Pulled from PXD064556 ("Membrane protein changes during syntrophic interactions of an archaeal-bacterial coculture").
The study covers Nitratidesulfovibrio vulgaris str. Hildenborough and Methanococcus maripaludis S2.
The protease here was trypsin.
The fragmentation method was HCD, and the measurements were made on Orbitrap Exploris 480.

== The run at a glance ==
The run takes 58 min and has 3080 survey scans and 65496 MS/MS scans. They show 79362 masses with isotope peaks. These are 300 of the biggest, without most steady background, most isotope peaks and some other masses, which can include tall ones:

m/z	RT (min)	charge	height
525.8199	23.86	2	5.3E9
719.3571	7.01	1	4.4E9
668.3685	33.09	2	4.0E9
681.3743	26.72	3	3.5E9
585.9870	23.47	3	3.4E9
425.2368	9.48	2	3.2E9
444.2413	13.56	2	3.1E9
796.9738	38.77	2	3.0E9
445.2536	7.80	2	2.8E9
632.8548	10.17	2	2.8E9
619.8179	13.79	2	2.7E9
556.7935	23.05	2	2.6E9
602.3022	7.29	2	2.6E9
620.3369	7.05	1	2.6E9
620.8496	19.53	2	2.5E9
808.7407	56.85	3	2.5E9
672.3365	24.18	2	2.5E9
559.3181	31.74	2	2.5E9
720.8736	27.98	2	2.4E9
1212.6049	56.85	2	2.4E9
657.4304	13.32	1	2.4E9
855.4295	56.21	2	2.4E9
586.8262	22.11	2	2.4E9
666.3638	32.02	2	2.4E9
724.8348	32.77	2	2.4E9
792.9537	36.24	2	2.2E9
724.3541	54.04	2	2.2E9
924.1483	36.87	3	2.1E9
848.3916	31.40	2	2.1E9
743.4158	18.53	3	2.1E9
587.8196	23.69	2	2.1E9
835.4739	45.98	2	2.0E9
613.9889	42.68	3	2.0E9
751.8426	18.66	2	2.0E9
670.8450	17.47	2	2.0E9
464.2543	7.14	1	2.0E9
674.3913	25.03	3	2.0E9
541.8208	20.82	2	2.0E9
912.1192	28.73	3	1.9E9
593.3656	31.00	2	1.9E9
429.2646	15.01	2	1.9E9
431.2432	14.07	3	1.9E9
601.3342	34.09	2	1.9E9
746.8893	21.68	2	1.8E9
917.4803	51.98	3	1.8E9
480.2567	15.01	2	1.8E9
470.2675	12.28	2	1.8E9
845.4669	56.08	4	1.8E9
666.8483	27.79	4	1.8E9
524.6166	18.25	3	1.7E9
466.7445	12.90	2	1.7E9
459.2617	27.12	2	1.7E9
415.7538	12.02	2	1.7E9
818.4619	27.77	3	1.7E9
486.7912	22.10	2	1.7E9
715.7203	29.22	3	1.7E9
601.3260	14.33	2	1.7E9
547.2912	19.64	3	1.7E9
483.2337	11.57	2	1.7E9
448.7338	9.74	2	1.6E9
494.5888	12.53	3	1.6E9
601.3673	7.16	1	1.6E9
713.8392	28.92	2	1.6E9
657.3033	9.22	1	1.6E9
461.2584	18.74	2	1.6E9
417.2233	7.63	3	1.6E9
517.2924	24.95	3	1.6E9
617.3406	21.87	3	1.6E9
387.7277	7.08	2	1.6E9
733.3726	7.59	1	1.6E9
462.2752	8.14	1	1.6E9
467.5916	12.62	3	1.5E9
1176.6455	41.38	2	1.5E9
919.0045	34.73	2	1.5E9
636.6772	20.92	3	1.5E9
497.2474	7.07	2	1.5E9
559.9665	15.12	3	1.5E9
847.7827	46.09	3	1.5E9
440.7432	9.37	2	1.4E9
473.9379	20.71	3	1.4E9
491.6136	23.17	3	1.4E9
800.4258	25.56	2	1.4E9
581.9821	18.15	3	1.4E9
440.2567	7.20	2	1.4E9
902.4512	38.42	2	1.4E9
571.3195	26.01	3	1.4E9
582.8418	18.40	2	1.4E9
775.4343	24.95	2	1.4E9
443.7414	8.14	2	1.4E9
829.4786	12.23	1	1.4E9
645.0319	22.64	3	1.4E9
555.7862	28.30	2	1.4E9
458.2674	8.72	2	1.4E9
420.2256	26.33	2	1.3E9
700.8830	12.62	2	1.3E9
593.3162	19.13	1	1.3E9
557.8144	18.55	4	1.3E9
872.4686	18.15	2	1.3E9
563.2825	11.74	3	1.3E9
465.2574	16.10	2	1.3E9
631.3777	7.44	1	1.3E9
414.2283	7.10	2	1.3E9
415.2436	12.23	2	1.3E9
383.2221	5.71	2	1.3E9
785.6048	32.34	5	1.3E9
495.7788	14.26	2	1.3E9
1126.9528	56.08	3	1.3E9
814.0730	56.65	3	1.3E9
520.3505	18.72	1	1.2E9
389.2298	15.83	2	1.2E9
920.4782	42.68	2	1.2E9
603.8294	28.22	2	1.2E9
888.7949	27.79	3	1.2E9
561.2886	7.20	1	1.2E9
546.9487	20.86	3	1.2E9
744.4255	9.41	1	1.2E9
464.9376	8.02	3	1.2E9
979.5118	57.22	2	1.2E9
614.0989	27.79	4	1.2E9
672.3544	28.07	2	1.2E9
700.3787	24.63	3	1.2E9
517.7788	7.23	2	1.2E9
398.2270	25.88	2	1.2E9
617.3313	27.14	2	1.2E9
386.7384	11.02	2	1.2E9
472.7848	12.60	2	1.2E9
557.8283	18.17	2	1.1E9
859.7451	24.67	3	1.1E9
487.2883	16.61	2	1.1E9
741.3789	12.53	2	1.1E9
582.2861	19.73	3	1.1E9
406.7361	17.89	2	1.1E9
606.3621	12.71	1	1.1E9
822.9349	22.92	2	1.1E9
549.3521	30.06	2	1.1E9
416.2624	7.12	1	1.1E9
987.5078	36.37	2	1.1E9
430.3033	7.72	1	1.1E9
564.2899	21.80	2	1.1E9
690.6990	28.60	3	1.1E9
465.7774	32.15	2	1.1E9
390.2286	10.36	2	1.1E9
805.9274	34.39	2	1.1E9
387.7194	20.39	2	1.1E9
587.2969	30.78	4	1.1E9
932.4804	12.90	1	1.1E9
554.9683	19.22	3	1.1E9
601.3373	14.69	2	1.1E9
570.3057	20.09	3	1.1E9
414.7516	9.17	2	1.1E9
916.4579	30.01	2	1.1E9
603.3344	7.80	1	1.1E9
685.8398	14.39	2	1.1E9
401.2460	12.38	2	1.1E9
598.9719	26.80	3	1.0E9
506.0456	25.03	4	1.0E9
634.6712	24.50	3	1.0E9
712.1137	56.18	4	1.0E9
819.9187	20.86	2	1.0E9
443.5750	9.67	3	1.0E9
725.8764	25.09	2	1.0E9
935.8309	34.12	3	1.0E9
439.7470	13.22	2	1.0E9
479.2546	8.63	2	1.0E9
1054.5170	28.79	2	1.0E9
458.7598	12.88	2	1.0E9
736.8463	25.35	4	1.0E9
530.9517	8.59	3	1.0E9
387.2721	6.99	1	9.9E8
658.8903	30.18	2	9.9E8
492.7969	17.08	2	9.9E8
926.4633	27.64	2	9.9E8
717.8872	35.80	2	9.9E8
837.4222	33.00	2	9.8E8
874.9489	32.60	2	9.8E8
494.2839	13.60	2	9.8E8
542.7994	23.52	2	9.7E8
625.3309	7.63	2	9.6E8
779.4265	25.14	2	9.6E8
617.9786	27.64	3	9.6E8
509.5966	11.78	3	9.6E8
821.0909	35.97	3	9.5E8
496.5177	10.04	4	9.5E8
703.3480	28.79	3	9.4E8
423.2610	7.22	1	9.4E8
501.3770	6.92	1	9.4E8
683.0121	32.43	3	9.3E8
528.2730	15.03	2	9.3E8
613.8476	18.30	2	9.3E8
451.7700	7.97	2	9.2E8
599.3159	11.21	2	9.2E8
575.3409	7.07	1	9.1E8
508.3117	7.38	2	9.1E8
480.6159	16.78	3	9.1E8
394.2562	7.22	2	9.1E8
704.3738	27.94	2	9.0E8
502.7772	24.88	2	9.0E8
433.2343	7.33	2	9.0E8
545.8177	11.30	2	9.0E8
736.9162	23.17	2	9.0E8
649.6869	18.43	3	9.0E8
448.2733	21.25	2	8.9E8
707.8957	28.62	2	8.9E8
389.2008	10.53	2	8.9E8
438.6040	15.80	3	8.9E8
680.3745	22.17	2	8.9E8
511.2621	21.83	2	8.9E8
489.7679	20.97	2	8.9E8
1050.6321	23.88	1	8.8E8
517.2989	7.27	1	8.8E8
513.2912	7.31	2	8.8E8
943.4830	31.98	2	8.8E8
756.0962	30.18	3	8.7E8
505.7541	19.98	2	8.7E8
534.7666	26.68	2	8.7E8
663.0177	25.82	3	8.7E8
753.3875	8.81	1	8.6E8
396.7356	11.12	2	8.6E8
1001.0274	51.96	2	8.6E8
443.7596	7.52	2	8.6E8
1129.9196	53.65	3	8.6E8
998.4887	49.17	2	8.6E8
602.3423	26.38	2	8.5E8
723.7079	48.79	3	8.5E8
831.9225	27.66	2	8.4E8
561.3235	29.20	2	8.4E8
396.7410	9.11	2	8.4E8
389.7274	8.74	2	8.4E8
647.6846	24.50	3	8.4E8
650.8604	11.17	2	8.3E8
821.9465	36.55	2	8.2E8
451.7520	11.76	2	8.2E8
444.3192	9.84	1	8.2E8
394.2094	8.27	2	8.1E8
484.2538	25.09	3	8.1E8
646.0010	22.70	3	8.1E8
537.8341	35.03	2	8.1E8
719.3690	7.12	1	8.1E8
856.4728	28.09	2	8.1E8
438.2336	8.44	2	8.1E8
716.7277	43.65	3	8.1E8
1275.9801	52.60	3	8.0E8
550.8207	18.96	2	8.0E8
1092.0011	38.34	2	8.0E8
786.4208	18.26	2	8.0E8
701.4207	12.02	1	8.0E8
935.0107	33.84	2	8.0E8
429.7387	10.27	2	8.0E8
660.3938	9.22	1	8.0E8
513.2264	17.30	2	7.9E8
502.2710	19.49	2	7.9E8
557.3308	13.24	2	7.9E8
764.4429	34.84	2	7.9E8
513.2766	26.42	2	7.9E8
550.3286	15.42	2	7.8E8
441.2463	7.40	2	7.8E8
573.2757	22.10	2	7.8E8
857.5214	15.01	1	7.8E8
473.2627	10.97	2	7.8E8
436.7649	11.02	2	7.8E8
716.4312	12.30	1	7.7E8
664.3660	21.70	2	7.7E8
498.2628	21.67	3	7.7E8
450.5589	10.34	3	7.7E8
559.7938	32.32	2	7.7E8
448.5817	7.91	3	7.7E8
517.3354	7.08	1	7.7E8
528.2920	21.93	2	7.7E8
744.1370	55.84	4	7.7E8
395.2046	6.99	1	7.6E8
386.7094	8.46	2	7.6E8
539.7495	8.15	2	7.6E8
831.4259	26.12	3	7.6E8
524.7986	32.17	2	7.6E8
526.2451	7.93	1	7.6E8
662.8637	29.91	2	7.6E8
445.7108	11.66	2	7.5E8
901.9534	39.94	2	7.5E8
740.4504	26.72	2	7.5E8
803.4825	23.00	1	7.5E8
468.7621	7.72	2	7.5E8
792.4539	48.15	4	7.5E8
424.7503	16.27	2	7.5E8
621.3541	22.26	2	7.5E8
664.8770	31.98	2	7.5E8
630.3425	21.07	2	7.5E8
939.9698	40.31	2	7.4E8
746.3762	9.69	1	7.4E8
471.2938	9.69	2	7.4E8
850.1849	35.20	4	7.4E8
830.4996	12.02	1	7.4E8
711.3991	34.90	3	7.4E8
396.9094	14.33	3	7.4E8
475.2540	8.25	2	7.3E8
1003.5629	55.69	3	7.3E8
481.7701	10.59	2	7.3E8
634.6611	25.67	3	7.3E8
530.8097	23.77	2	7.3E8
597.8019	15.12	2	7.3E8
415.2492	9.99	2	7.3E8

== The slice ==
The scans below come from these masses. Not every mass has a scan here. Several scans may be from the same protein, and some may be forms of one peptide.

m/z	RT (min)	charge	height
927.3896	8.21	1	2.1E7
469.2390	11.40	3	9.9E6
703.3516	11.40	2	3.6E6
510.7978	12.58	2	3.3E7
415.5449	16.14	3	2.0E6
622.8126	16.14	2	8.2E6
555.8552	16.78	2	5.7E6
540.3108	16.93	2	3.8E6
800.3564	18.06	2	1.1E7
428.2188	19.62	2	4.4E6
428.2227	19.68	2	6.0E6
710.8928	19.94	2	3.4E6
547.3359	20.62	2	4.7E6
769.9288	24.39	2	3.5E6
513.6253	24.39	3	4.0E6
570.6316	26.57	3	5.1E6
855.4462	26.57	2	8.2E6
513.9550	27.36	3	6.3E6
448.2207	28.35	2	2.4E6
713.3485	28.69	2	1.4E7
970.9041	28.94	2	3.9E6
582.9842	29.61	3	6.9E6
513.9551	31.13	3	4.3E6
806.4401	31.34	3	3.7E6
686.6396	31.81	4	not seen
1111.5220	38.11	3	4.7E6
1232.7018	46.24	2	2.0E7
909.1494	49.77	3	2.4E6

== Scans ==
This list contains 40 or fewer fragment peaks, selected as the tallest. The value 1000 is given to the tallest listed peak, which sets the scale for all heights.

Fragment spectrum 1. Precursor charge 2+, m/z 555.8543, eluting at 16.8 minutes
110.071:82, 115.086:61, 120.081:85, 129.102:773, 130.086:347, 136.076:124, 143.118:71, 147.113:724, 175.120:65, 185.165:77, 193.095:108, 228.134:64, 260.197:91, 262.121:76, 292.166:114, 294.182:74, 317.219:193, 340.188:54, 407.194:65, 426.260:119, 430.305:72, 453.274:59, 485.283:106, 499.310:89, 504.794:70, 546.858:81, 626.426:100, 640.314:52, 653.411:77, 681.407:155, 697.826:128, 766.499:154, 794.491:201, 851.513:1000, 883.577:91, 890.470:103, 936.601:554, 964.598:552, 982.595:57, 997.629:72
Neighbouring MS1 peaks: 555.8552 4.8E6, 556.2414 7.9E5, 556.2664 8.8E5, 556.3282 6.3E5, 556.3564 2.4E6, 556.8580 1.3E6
Ion assignments: 147.113 y1 +K, 260.197 y2 +I, 317.219 y3 +G, 430.305 y4 +I, 626.426 y6 +PV, 883.577 y8 +TR, 997.629 y9 +N, 499.310 y9 2+, 228.134 b2 +LN, 485.283 b4 +TR, 681.407 b6 +PV, 794.491 b7 +I, 851.513 b8 +G, 426.260 b8 2+, 964.598 b9 +I, 129.102 y1-H2O, 130.086 y1-NH3, 653.411 a6, 766.499 a7, 936.601 a9
Best candidate: LNTRPVIGIK
Probability: 0.99

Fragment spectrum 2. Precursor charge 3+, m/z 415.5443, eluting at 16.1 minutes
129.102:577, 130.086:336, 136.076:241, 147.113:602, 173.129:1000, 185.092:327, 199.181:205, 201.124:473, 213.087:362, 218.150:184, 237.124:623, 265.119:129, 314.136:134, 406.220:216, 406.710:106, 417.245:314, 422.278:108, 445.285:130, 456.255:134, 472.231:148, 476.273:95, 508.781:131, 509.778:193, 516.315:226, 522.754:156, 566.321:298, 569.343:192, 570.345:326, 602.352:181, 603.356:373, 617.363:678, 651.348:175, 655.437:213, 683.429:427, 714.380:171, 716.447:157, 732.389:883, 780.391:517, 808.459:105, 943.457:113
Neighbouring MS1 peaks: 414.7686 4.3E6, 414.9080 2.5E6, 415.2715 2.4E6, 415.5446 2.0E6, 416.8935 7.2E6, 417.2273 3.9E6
Ion assignments: 147.113 y1 +K, 422.278 y3 +FK, 651.348 y5 +ND, 780.391 y6 +E, 943.457 y7 +Y, 472.231 y7 2+, 522.754 y8 2+ +T, 201.124 b2 +SL, 129.102 y1-H2O, 130.086 y1-NH3, 173.129 a2, 136.076 imm. Y
Best candidate: SLTYENDFKK
Probability: 0.99

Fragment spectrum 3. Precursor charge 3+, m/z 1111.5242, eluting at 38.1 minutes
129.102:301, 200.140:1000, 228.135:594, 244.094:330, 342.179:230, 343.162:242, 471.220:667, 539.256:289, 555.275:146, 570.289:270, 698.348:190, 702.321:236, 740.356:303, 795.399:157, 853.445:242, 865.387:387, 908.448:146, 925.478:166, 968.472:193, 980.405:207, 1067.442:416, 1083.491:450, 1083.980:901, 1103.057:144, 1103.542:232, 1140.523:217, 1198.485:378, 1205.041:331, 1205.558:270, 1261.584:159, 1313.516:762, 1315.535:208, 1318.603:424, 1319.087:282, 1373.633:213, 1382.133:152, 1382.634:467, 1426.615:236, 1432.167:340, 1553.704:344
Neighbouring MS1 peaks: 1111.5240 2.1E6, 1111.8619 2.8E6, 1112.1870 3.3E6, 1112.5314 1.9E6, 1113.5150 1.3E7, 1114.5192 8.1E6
Ion assignments: 539.256 y4, 702.321 y5 +Y, 865.387 y6 +Y, 980.405 y7 +D, 1067.442 y8 +S, 1198.485 y9 +M, 1313.516 y10 +D, 1426.615 y11 +I, 1083.491 y18 2+, 1382.133 y23 2+, 228.135 b2 +NI, 342.179 b3 +N, 471.220 b4 +E, 570.289 b5 +V, 698.348 b6 +Q, 925.478 b8 +NI, 1373.633 y23-NH3 2+, 908.448 b8-NH3, 1432.167 b25-H2O 2+, 200.140 a2, 244.094 int. NE, 343.162 int. NEV, 555.275 int. PKEAE, 1382.634 y23 2+ 13C
Best candidate: NINEVQNIELPKEAENAIDMSDYYSNYR
Probability: 0.99

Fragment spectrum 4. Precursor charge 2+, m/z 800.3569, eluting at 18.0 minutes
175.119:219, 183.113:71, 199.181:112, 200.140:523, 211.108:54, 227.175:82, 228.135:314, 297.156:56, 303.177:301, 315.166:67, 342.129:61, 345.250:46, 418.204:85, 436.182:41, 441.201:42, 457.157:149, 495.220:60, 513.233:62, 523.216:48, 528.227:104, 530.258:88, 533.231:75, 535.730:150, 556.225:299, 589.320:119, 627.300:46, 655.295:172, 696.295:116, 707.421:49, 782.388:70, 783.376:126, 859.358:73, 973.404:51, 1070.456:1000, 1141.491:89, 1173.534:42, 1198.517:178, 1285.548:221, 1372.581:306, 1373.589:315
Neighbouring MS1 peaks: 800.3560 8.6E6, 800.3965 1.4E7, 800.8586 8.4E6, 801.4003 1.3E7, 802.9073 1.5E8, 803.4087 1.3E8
Ion assignments: 175.119 y1 +R, 303.177 y2 +Q, 418.204 y3 +D, 533.231 y4 +D, 696.295 y5 +Y, 859.358 y6 +Y, 973.404 y7 +N, 1070.456 y8 +P, 535.730 y8 2+, 1141.491 y9 +A, 1198.517 y10 +G, 1285.548 y11 +S, 1372.581 y12 +S, 228.135 b2 +NL, 315.166 b3 +S, 530.258 b6 +SGA, 211.108 b2-NH3, 297.156 b3-H2O, 513.233 b6-NH3, 200.140 a2, 1373.589 y12 13C
Best candidate: NLSSGAPNYYDDQR
Probability: 0.99

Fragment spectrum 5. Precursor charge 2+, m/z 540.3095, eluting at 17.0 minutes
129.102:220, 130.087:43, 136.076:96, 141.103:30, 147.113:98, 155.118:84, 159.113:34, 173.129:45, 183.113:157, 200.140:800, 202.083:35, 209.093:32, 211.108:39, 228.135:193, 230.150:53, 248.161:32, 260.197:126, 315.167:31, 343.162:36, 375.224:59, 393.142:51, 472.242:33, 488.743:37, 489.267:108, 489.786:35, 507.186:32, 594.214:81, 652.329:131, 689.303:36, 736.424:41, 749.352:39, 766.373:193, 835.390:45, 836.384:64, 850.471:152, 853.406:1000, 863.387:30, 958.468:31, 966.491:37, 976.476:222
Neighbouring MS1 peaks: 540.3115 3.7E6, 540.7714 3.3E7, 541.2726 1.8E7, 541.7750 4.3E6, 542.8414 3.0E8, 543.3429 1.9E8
Ion assignments: 147.113 y1 +K, 248.161 y2 +T, 736.424 y6, 850.471 y7 +N, 489.786 y8 2+ +K, 230.150 b2 +TK, 129.102 y1-H2O, 130.087 y1-NH3
Best candidate: TKNIDFITK
Probability: 0.90
Probable co-eluting peptide: NLSNYNDLK (2+, m/z 540.77): 228.135 b2, 260.197 y2, 315.167 b3, 375.224 y3, 489.267 y4, 652.329 y5, 766.373 y6, 853.406 y7, 966.491 y8

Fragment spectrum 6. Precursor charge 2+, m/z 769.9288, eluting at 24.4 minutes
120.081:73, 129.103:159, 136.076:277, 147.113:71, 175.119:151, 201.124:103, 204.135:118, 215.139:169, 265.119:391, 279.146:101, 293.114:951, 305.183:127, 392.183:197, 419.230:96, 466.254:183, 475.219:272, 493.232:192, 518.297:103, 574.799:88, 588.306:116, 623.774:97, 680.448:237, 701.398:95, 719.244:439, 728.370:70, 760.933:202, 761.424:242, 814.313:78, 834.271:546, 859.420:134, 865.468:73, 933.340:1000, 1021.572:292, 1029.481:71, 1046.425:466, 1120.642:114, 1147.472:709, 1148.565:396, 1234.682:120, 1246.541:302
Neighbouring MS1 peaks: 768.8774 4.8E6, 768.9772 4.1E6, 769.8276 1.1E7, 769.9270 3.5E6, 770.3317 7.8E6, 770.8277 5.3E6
Ion assignments: 147.113 y1 +K, 204.135 y2 +G, 305.183 y3 +T, 419.230 y4 +N, 518.297 y5 +V, 859.420 y8 +PED, 680.448 b6, 1021.572 b9 +PED, 1120.642 b10 +V, 1234.682 b11 +N, 129.103 y1-H2O, 760.933 parent-H2O 2+, 761.424 parent-NH3 2+
Best candidate: RPIISIPEDVNTGK
Probability: 0.90

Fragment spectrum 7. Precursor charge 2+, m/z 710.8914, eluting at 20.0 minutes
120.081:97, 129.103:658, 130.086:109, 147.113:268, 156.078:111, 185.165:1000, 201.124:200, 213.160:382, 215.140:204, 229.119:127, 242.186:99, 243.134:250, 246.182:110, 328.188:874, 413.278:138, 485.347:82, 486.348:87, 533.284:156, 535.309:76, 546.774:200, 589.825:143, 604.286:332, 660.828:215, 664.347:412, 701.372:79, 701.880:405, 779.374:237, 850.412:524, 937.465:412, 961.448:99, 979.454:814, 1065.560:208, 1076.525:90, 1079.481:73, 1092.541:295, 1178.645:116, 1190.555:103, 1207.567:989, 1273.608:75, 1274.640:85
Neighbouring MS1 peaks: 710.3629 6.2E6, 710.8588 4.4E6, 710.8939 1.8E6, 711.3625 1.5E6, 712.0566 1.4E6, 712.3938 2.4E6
Ion assignments: 147.113 y1 +K, 246.182 y2 +V, 937.465 y8, 1065.560 y9 +K, 533.284 y9 2+, 1178.645 y10 +L, 589.825 y10 2+, 243.134 b2 +EI, 1076.525 b9, 129.103 y1-H2O, 130.086 y1-NH3, 215.140 a2, 701.880 parent-H2O 2+, 328.188 int. EVV
Best candidate: EILKGNYEEVVK
Probability: 0.99

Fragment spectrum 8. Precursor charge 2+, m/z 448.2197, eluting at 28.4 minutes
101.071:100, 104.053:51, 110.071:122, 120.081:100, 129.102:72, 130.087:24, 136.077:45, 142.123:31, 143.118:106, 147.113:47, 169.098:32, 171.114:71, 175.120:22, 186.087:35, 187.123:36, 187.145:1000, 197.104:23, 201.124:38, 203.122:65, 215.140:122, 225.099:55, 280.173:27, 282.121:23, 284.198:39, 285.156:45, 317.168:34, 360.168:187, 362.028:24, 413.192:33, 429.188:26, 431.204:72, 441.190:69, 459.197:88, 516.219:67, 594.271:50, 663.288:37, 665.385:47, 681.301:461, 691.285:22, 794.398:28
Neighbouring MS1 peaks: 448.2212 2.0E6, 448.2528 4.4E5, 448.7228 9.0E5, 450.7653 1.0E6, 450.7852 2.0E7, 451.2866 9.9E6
Ion assignments: none
Best candidate: unknown

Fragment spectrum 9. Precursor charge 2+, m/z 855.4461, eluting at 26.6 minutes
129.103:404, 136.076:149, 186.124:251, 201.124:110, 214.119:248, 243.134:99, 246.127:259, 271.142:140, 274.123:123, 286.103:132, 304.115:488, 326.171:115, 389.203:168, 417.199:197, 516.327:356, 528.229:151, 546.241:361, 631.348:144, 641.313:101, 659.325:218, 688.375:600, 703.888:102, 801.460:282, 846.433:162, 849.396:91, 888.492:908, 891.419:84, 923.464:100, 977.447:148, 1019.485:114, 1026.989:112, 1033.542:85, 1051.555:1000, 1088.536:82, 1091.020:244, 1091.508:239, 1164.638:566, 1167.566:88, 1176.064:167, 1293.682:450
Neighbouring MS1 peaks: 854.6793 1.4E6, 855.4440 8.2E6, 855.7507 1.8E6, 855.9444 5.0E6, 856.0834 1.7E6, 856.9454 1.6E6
Ion assignments: 516.327 y5, 631.348 y6 +D, 688.375 y7 +G, 801.460 y8 +L, 888.492 y9 +S, 1051.555 y10 +Y, 1164.638 y11 +L, 1293.682 y12 +E, 703.888 y13 2+ +I, 304.115 b3 +TSD, 417.199 b4 +I, 546.241 b5 +E, 659.325 b6 +L, 129.103 y1-H2O, 186.124 y2-H2O, 1033.542 y10-H2O, 286.103 b3-H2O, 528.229 b5-H2O, 641.313 b6-H2O, 891.419 b8-H2O, 389.203 a4, 846.433 parent-H2O 2+, 201.124 int. SL, 243.134 int. IE, 136.076 imm. Y
Best candidate: TSDIELYSLGDGRVGK
Probability: 0.99

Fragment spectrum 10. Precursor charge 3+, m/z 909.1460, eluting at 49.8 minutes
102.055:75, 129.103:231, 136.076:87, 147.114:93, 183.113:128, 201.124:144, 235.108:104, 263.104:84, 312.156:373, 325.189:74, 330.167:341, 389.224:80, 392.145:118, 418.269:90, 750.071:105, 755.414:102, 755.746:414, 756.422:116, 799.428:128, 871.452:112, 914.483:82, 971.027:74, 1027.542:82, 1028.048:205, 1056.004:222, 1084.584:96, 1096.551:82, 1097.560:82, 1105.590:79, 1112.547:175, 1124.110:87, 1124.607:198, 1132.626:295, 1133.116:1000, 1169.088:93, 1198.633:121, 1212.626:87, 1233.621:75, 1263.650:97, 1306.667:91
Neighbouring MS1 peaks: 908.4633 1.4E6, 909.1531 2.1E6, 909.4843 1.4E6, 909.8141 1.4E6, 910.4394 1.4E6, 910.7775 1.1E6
Ion assignments: 147.114 y1 +K, 418.269 y4 +GTL, 1096.551 y9, 914.483 y15 2+, 971.027 y16 2+ +I, 1028.048 y17 2+ +N, 1084.584 y18 2+ +I, 1133.116 y19 2+ +P, 1198.633 y20 2+ +M, 799.428 y20 3+, 1306.667 y22 2+ +SE, 871.452 y22 3+, 201.124 b2 +LS, 330.167 b3 +E, 1233.621 b21 2+, 129.103 y1-H2O, 1124.110 y19-H2O 2+, 1124.607 y19-NH3 2+, 183.113 b2-H2O, 312.156 b3-H2O, 235.108 int. FD-CO, 263.104 int. FD, 325.189 int. PIN, 102.055 imm. E, 1097.560 y9 13C
Best candidate: LSEMPINIDKFILDMERFDGTLK
Probability: 0.90

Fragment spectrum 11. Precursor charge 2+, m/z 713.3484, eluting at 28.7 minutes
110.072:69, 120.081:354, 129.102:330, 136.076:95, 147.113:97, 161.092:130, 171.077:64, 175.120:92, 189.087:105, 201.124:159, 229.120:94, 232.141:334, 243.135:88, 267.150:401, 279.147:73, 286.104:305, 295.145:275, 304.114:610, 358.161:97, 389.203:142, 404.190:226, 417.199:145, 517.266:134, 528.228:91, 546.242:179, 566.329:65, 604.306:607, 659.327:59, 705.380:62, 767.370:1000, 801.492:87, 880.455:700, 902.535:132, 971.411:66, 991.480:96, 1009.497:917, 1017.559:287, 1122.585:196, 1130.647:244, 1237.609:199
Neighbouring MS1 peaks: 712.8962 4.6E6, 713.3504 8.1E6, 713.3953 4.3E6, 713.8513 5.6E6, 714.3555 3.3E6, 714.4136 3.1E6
Against scan 9, this peptide measures about 284.20 Da lighter. Shared peaks include that scan's b3, b4, b5 and b6. Shifted by that mass: scan 9's y7 to 404.190 (y4 here), y9 to 604.306 (y6 here), y10 to 767.370 (y7 here), y11 to 880.455 (y8 here), y12 to 1009.497 (y9 here).
Ion assignments: 175.120 y1 +R, 232.141 y2 +G, 404.190 y4 +GD, 604.306 y6 +SL, 767.370 y7 +Y, 880.455 y8 +L, 1009.497 y9 +E, 1122.585 y10 +I, 1237.609 y11 +D, 189.087 b2 +TS, 304.114 b3 +D, 417.199 b4 +I, 546.242 b5 +E, 659.327 b6 +L, 991.480 y9-H2O, 171.077 b2-H2O, 286.104 b3-H2O, 528.228 b5-H2O, 161.092 a2, 389.203 a4, 201.124 int. SL, 229.120 int. DI, 243.135 int. IE, 358.161 int. DIE, 136.076 imm. Y
Best candidate: TSDIELYSLGDGR
Probability: 0.99

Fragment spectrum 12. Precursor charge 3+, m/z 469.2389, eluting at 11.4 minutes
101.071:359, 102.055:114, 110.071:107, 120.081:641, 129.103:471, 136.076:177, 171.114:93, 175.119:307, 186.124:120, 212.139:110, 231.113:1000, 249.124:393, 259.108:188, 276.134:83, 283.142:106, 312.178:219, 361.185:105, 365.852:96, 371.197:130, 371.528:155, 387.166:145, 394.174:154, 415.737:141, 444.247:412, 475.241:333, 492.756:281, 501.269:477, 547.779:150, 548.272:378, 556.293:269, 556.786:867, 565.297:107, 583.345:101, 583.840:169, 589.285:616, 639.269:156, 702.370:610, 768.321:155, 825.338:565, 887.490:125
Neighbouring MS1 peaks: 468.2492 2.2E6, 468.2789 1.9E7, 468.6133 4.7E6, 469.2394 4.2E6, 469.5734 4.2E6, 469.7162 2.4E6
Ion assignments: 175.119 y1 +R, 312.178 y2 +H, 475.241 y3 +Y, 589.285 y4 +N, 702.370 y5 +L, 415.737 y6 2+ +K, 887.490 y7 +G, 444.247 y7 2+, 501.269 y8 2+ +N, 565.297 y9 2+ +Q, 492.756 y8-NH3 2+, 556.786 y9-NH3 2+, 259.108 b2-H2O, 387.166 b3-H2O, 102.055 a1, 249.124 a2, 186.124 int. GK, 276.134 int. FQ, 101.071 imm. Q, 110.071 imm. H, 120.081 imm. F, 136.076 imm. Y
Best candidate: EFQNGKLNYHR
Probability: 0.99

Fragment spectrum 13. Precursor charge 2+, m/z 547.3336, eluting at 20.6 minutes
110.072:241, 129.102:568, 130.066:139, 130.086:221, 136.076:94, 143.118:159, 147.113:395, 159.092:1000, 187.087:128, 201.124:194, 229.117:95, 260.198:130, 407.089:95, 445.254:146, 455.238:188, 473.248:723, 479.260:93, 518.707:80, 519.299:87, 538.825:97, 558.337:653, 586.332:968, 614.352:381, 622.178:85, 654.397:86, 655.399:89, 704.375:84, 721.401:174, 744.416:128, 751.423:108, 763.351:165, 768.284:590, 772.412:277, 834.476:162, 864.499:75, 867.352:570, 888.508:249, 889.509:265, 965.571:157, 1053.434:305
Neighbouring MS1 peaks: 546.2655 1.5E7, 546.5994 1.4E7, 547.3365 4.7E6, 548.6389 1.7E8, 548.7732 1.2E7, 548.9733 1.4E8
Ion assignments: 147.113 y1 +K, 260.198 y2 +L, 965.571 y9, 721.401 b7, 834.476 b8 +I, 129.102 y1-H2O, 130.086 y1-NH3, 704.375 b7-NH3, 538.825 parent-NH3 2+, 136.076 imm. Y
Best candidate: KGSYATIILK
Probability: 0.45
Not ruled out: KGSYATILLK (0.45)

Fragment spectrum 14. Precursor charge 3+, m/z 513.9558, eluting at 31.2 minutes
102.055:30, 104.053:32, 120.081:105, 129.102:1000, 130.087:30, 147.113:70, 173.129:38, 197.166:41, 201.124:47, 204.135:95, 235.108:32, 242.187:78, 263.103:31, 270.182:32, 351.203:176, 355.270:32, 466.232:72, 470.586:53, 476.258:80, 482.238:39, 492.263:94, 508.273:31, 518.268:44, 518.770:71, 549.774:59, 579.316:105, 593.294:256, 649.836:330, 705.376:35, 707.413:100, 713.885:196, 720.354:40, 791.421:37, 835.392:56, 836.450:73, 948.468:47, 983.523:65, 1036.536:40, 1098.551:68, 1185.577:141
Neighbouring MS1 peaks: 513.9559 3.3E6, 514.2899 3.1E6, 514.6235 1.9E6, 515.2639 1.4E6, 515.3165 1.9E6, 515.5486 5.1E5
Ion assignments: 147.113 y1 +K, 204.135 y2 +G, 351.203 y3 +F, 466.232 y4 +D, 579.316 y5 +L, 707.413 y6 +K, 836.450 y7 +E, 983.523 y8 +F, 492.263 y8 2+, 1098.551 y9 +D, 549.774 y9 2+, 1185.577 y10 +S, 593.294 y10 2+, 649.836 y11 2+ +I, 713.885 y12 2+ +K, 476.258 y12 3+, 242.187 b2 +IK, 355.270 b3 +I, 129.102 y1-H2O, 130.087 y1-NH3, 705.376 y12-NH3 2+, 508.273 parent-NH3 3+, 173.129 int. IS-CO, 201.124 int. IS, 235.108 int. DF-CO, 263.103 int. DF, 102.055 imm. E, 120.081 imm. F
Best candidate: IKISDFEKLDFGK
Probability: 0.99

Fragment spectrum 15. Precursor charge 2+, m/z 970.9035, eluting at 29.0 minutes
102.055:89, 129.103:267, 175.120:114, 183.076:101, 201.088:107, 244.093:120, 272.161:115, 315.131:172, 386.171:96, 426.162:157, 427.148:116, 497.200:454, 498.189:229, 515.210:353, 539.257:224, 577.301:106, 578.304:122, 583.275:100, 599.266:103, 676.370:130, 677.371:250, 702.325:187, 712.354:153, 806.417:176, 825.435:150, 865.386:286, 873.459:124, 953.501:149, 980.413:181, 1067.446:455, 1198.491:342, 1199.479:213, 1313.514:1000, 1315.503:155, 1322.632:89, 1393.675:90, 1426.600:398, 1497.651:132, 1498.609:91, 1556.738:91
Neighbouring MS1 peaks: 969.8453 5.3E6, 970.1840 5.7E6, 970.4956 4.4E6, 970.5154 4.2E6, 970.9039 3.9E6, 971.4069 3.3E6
Relative to scan 3, this peptide measures about 1391.76 Da lighter. Shared peaks include that scan's y4, y5, y6, y7, y8, y9, y10 and y11.
Ion assignments: 175.120 y1 +R, 539.257 y4 +SNY, 702.325 y5 +Y, 865.386 y6 +Y, 980.413 y7 +D, 1067.446 y8 +S, 1198.491 y9 +M, 1313.514 y10 +D, 1426.600 y11 +I, 1497.651 y12 +A, 201.088 b2 +EA, 515.210 b5 +ENA, 183.076 b2-H2O, 426.162 b4-H2O, 427.148 b4-NH3, 497.200 b5-H2O, 498.189 b5-NH3, 102.055 a1, 244.093 int. EN, 315.131 int. AEN, 386.171 int. AENA
Best candidate: EAENAIDMSDYYSNYR
Probability: 0.99

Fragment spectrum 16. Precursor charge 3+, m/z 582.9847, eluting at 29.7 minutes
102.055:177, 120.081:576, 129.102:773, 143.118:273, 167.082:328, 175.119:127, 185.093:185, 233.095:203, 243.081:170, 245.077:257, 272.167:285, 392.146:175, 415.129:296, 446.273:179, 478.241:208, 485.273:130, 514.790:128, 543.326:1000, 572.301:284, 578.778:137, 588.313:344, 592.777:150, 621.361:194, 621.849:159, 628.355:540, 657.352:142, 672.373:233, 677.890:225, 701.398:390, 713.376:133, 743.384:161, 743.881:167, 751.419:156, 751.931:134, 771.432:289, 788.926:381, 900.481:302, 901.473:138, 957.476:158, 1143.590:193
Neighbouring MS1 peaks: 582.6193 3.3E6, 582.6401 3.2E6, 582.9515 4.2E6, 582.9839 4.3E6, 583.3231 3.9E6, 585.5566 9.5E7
Ion assignments: 175.119 y1 +R, 588.313 y5, 701.398 y6 +I, 788.926 y13 2+, 143.118 a2, 102.055 imm. E, 120.081 imm. F
Best candidate: AVDKDEFLKIADNIR
Probability: 0.90
Probable co-eluting peptide: EDFVGGLKEVEPSALR (3+, m/z 582.64): 245.077 b2, 392.146 b3, 446.273 y4, 543.326 y5, 771.432 y7, 900.481 y8

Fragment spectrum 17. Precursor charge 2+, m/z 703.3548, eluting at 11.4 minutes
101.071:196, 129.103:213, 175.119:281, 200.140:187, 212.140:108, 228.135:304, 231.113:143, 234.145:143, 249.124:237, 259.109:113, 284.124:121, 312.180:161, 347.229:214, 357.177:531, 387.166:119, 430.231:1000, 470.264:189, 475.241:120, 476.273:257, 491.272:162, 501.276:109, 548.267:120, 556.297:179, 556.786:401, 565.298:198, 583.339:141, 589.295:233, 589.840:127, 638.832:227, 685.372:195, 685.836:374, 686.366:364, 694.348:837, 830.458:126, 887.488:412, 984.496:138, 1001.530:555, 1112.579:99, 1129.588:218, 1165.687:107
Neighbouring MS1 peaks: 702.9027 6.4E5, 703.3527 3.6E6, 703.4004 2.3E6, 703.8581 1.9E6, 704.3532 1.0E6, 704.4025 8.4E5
The same neutral mass as scan 12, at another charge and at about the same time. Shared peaks include scan 12's y1, y2, y3, y7 and y9 2+.
Ion assignments: 175.119 y1 +R, 312.180 y2 +H, 475.241 y3 +Y, 830.458 y6 +KLN, 887.488 y7 +G, 1001.530 y8 +N, 1129.588 y9 +Q, 565.298 y9 2+, 638.832 y10 2+ +F, 984.496 y8-NH3, 556.786 y9-NH3 2+, 259.109 b2-H2O, 387.166 b3-H2O, 249.124 a2, 694.348 parent-H2O 2+, 200.140 int. LN-CO, 228.135 int. LN, 101.071 imm. Q
Best candidate: EFQNGKLNYHR
Probability: 0.99

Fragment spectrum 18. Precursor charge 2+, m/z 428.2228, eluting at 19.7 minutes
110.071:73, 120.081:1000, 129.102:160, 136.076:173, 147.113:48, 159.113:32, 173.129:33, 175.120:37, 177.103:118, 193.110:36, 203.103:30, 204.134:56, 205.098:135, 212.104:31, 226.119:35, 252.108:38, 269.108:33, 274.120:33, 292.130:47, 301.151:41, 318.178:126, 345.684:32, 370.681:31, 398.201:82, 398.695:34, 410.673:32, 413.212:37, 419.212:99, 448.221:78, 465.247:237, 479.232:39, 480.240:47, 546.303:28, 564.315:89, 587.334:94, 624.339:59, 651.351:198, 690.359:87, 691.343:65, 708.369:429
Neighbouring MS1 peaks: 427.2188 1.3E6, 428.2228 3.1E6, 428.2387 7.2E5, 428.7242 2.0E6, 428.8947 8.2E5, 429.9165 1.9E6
Ion assignments: 147.113 y1 +K, 204.134 y2 +G, 318.178 y3 +N, 465.247 y4 +F, 564.315 y5 +V, 651.351 y6 +S, 708.369 y7 +G, 205.098 b2 +FG, 292.130 b3 +S, 129.102 y1-H2O, 301.151 y3-NH3, 448.221 y4-NH3, 690.359 y7-H2O, 691.343 y7-NH3, 345.684 y7-H2O 2+, 274.120 b3-H2O, 177.103 a2, 120.081 imm. F
Best candidate: FGSVFNGK
Probability: 0.99

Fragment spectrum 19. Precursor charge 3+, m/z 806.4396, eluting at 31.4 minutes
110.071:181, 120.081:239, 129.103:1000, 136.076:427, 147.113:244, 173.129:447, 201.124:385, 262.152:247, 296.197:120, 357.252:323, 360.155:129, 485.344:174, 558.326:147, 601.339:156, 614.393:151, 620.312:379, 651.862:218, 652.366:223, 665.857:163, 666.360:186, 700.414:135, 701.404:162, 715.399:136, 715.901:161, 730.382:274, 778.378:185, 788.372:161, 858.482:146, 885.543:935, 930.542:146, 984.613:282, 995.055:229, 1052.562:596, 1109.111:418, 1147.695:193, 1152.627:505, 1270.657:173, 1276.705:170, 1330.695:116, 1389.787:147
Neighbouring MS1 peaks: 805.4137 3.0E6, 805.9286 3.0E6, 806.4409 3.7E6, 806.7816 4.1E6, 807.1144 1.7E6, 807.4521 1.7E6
Ion assignments: 147.113 y1 +K, 357.252 y3 +PL, 485.344 y4 +K, 614.393 y5 +E, 885.543 y8 +GTI, 984.613 y9 +V, 1276.705 y11 +EY, 1389.787 y12 +L, 930.542 y16 2+, 995.055 y17 2+ +E, 1052.562 y18 2+ +D, 1109.111 y19 2+ +L, 1152.627 y20 2+ +S, 201.124 b2 +LS, 1270.657 b11, 129.103 y1-H2O, 296.197 b3-H2O, 173.129 a2, 136.076 imm. Y
Best candidate: LSLDEDNLKLEYVGTIEKPLK
Probability: 0.90

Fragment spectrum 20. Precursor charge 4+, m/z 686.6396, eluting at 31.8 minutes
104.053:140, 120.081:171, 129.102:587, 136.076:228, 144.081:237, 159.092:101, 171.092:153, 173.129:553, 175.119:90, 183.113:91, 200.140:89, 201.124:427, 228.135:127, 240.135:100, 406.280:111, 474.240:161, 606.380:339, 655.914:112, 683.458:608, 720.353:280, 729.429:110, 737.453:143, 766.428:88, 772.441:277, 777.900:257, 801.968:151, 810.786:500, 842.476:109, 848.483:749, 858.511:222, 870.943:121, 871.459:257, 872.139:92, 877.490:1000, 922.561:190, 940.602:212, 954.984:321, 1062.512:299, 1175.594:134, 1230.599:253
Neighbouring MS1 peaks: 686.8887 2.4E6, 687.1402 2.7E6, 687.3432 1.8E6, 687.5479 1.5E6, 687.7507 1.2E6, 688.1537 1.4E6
Ion assignments: 175.119 y1 +R, 683.458 y6, 406.280 y7 2+ +K, 940.602 y8 +E, 606.380 y11 2+ +GTI, 655.914 y12 2+ +V, 737.453 y13 2+ +Y, 801.968 y14 2+ +E, 858.511 y15 2+ +L, 922.561 y16 2+ +K, 729.429 y19 3+ +DNL, 772.441 y20 3+ +E, 810.786 y21 3+ +D, 848.483 y22 3+ +L, 877.490 y23 3+ +S, 201.124 b2 +LS, 183.113 b2-H2O, 173.129 a2, 200.140 int. NL-CO, 228.135 int. NL, 136.076 imm. Y
Best candidate: LSLDEDNLKLEYVGTIEKPLKIGR
Probability: 0.99

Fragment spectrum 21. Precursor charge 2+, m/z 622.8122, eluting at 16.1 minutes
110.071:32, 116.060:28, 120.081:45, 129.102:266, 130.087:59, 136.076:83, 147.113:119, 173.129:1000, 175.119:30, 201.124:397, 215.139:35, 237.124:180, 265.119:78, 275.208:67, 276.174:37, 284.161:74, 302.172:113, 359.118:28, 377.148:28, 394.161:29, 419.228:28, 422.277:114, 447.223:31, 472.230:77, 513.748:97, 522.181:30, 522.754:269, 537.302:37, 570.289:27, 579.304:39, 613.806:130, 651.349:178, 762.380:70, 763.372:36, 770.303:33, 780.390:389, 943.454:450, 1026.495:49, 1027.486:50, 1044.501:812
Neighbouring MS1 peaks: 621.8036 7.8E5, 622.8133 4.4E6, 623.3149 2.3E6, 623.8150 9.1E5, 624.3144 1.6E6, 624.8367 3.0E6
Same neutral mass as scan 2, in a different charge state and at about the same time. Recurring here: scan 2's b2, y1, y3, y5, y6, y7, y7 2+ and y8 2+.
Ion assignments: 147.113 y1 +K, 275.208 y2 +K, 422.277 y3 +F, 537.302 y4 +D, 651.349 y5 +N, 780.390 y6 +E, 943.454 y7 +Y, 472.230 y7 2+, 1044.501 y8 +T, 522.754 y8 2+, 201.124 b2 +SL, 302.172 b3 +T, 129.102 y1-H2O, 130.087 y1-NH3, 762.380 y6-H2O, 1026.495 y8-H2O, 513.748 y8-H2O 2+, 570.289 y9-H2O 2+, 284.161 b3-H2O, 447.223 b4-H2O, 173.129 a2, 613.806 parent-H2O 2+, 215.139 int. LT, 237.124 int. TY-CO, 265.119 int. TY, 359.118 int. END, 377.148 int. NDF, 394.161 int. TYE, 522.181 int. YEND, 120.081 imm. F, 136.076 imm. Y
Best candidate: SLTYENDFKK
Probability: 0.99

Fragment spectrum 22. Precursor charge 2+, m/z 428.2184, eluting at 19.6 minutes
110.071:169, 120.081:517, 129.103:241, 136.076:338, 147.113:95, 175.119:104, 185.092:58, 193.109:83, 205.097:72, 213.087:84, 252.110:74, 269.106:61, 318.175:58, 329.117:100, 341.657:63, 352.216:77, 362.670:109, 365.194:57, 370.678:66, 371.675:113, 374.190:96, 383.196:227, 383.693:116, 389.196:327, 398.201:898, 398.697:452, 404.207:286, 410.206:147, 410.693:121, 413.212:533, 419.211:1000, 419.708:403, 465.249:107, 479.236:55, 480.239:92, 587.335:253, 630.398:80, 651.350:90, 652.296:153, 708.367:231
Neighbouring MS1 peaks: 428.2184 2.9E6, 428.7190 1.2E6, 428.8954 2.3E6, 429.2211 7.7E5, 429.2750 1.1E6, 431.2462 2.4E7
The same precursor as scan 18 and at about the same time. Recurring here: that scan's b2, y1, y3, y4, y6 and y7.
Ion assignments: 147.113 y1 +K, 318.175 y3 +NG, 465.249 y4 +F, 651.350 y6 +SV, 708.367 y7 +G, 205.097 b2 +FG, 652.296 b6, 129.103 y1-H2O, 419.211 parent-H2O 2+, 419.708 parent-NH3 2+, 120.081 imm. F
Best candidate: FGSVFNGK
Probability: 0.90

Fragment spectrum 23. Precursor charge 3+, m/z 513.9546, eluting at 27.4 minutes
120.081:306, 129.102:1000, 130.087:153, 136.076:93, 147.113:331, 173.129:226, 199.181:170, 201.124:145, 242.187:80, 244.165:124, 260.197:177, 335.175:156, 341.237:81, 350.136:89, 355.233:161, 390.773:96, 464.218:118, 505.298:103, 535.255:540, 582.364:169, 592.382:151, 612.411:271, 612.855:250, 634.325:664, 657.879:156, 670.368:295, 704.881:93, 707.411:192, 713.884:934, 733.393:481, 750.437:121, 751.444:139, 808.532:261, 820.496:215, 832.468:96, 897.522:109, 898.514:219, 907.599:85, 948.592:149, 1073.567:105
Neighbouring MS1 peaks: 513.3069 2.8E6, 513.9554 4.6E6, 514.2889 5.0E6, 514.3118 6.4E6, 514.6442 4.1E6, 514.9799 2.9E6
Ion assignments: 147.113 y1 +K, 260.197 y2 +L, 592.382 y5 +FGK, 707.411 y6 +D, 820.496 y7 +L, 948.592 y8 +K, 612.855 y10 2+ +FE, 670.368 y11 2+ +D, 713.884 y12 2+ +S, 201.124 b2 +IS, 129.102 y1-H2O, 130.087 y1-NH3, 242.187 y2-H2O, 704.881 y12-H2O 2+, 173.129 a2, 350.136 int. SDF, 120.081 imm. F
Best candidate: ISDFEKLDFGKLK
Probability: 0.99
Probable co-eluting peptide: IIKISGPVVVAEGMK (3+, m/z 514.31): 335.175 y3, 464.218 y4, 535.255 y5, 612.411 b6, 634.325 y6, 733.393 y7, 808.532 b8, 907.599 b9, 1073.567 y11

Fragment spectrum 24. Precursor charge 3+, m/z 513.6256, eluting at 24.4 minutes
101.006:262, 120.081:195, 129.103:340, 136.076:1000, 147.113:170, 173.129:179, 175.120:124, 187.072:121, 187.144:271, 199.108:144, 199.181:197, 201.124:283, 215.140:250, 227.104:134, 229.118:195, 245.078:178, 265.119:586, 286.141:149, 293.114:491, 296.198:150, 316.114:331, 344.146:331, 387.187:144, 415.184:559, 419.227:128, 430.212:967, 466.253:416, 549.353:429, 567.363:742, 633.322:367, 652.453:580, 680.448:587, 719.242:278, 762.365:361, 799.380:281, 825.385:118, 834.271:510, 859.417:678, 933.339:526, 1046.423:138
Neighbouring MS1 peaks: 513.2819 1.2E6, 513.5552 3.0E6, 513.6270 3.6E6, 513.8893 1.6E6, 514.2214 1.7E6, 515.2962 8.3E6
Same neutral mass as scan 6, in a different charge state and at about the same time. The peaks in common include that scan's b6, y1, y4 and y8.
Ion assignments: 147.113 y1 +K, 419.227 y4 +NTG, 633.322 y6 +DV, 762.365 y7 +E, 859.417 y8 +P, 430.212 y8 2+, 567.363 b5, 680.448 b6 +I, 129.103 y1-H2O, 175.120 b3-H2O 2+, 549.353 b5-H2O, 652.453 a6, 344.146 int. EDV
Best candidate: RPIISIPEDVNTGK
Probability: 0.90

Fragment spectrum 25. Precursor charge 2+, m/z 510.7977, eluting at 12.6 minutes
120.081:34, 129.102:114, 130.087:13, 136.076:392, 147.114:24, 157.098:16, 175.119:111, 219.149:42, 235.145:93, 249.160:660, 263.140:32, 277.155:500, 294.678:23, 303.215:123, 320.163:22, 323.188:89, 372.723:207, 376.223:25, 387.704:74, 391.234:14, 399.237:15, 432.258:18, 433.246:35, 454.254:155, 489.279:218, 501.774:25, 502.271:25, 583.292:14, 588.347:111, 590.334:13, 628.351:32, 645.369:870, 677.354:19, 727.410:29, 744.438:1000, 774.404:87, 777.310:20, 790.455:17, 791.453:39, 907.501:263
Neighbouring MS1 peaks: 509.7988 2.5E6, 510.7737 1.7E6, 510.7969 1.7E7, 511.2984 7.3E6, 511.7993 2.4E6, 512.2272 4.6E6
Ion assignments: 175.119 y1 +R, 303.215 y2 +K, 432.258 y3 +E, 489.279 y4 +G, 588.347 y5 +V, 294.678 y5 2+, 645.369 y6 +G, 323.188 y6 2+, 744.438 y7 +V, 372.723 y7 2+, 907.501 y8 +Y, 454.254 y8 2+, 277.155 b2 +IY, 376.223 b3 +V, 433.246 b4 +G, 727.410 y7-NH3, 249.160 a2, 129.102 int. VG-CO, 157.098 int. VG, 235.145 int. YV-CO, 263.140 int. YV, 320.163 int. YVG, 136.076 imm. Y
Best candidate: IYVGVGEKR
Probability: 0.99

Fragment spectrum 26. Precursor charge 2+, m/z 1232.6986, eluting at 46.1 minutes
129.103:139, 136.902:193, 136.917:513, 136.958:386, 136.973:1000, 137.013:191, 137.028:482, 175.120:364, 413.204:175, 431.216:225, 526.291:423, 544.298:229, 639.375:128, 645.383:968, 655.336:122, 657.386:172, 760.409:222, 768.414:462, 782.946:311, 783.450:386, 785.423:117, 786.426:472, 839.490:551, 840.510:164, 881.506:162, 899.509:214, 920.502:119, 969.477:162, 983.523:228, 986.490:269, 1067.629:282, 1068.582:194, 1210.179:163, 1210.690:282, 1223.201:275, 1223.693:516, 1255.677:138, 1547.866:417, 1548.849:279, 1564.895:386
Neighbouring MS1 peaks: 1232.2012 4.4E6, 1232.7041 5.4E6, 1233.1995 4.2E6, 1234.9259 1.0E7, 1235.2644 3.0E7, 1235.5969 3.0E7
Ion assignments: none
Best candidate: unknown

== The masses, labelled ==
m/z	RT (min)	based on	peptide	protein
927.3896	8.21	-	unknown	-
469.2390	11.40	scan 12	EFQNGKLNYHR	Solute-binding protein/glutamate receptor:ATP/GTP-binding site motif A (P-loop):GTP-binding protein, HSR1-related:GTP-binding (Q6LXL6)
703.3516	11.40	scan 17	EFQNGKLNYHR	Solute-binding protein/glutamate receptor:ATP/GTP-binding site motif A (P-loop):GTP-binding protein, HSR1-related:GTP-binding (Q6LXL6)
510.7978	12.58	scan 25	IYVGVGEKR	Solute-binding protein/glutamate receptor:ATP/GTP-binding site motif A (P-loop):GTP-binding protein, HSR1-related:GTP-binding (Q6LXL6)
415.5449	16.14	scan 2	SLTYENDFKK	truD1
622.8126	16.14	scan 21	SLTYENDFKK	truD1
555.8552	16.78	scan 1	LNTRPVIGIK	Solute-binding protein/glutamate receptor:ATP/GTP-binding site motif A (P-loop):GTP-binding protein, HSR1-related:GTP-binding (Q6LXL6)
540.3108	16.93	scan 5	TKNIDFITK	Solute-binding protein/glutamate receptor:ATP/GTP-binding site motif A (P-loop):GTP-binding protein, HSR1-related:GTP-binding (Q6LXL6)
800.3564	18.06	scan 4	NLSSGAPNYYDDQR	truD1
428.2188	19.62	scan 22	FGSVFNGK	truD1
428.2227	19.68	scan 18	FGSVFNGK	truD1
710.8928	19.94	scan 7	EILKGNYEEVVK	truD1
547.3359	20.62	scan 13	KGSYATIILK (I or L uncertain)	truD1
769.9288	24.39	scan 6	RPIISIPEDVNTGK	truD1
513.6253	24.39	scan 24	RPIISIPEDVNTGK	truD1
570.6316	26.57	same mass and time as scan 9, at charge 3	TSDIELYSLGDGRVGK	Solute-binding protein/glutamate receptor:ATP/GTP-binding site motif A (P-loop):GTP-binding protein, HSR1-related:GTP-binding (Q6LXL6)
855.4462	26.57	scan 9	TSDIELYSLGDGRVGK	Solute-binding protein/glutamate receptor:ATP/GTP-binding site motif A (P-loop):GTP-binding protein, HSR1-related:GTP-binding (Q6LXL6)
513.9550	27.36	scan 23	ISDFEKLDFGKLK	truD1
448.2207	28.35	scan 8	unknown	-
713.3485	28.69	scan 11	TSDIELYSLGDGR	Solute-binding protein/glutamate receptor:ATP/GTP-binding site motif A (P-loop):GTP-binding protein, HSR1-related:GTP-binding (Q6LXL6)
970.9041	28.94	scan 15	EAENAIDMSDYYSNYR	Uncharacterized protein (Q6LX77)
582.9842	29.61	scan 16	AVDKDEFLKIADNIR	truD1
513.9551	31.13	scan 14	IKISDFEKLDFGK	truD1
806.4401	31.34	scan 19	LSLDEDNLKLEYVGTIEKPLK	truD1
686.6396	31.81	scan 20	LSLDEDNLKLEYVGTIEKPLKIGR	truD1
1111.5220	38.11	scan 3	NINEVQNIELPKEAENAIDMSDYYSNYR	Uncharacterized protein (Q6LX77)
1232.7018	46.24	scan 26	unknown	-
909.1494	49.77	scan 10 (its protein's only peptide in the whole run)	LSEMPINIDKFILDMERFDGTLK	truD (rests on one peptide)

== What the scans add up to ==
- Scans 1, 5, 9, 11, 12, 17 and 25: 6 peptides of Solute-binding protein/glutamate receptor:ATP/GTP-binding site motif A (P-loop):GTP-binding protein, HSR1-related:GTP-binding (MMP1334, Q6LXL6). These scans cover residues 264-274, 285-293, 320-329, 358-373 and 376-384 of its 384 residues.
- Scans 2, 4, 6, 7, 13, 14, 16, 18, 19, 20, 21, 22, 23 and 24: 11 peptides of Probable tRNA pseudouridine synthase D 1 (truD1, Q6M1A3). These scans cover residues 81-104, 116-152, 157-168, 219-228, 322-336, 340-353 and 374-383 of its 389 residues.
- Scans 3 and 15: 2 peptides of Uncharacterized protein (MMP1475, Q6LX77). These scans cover residues 250-277 of its 277 residues.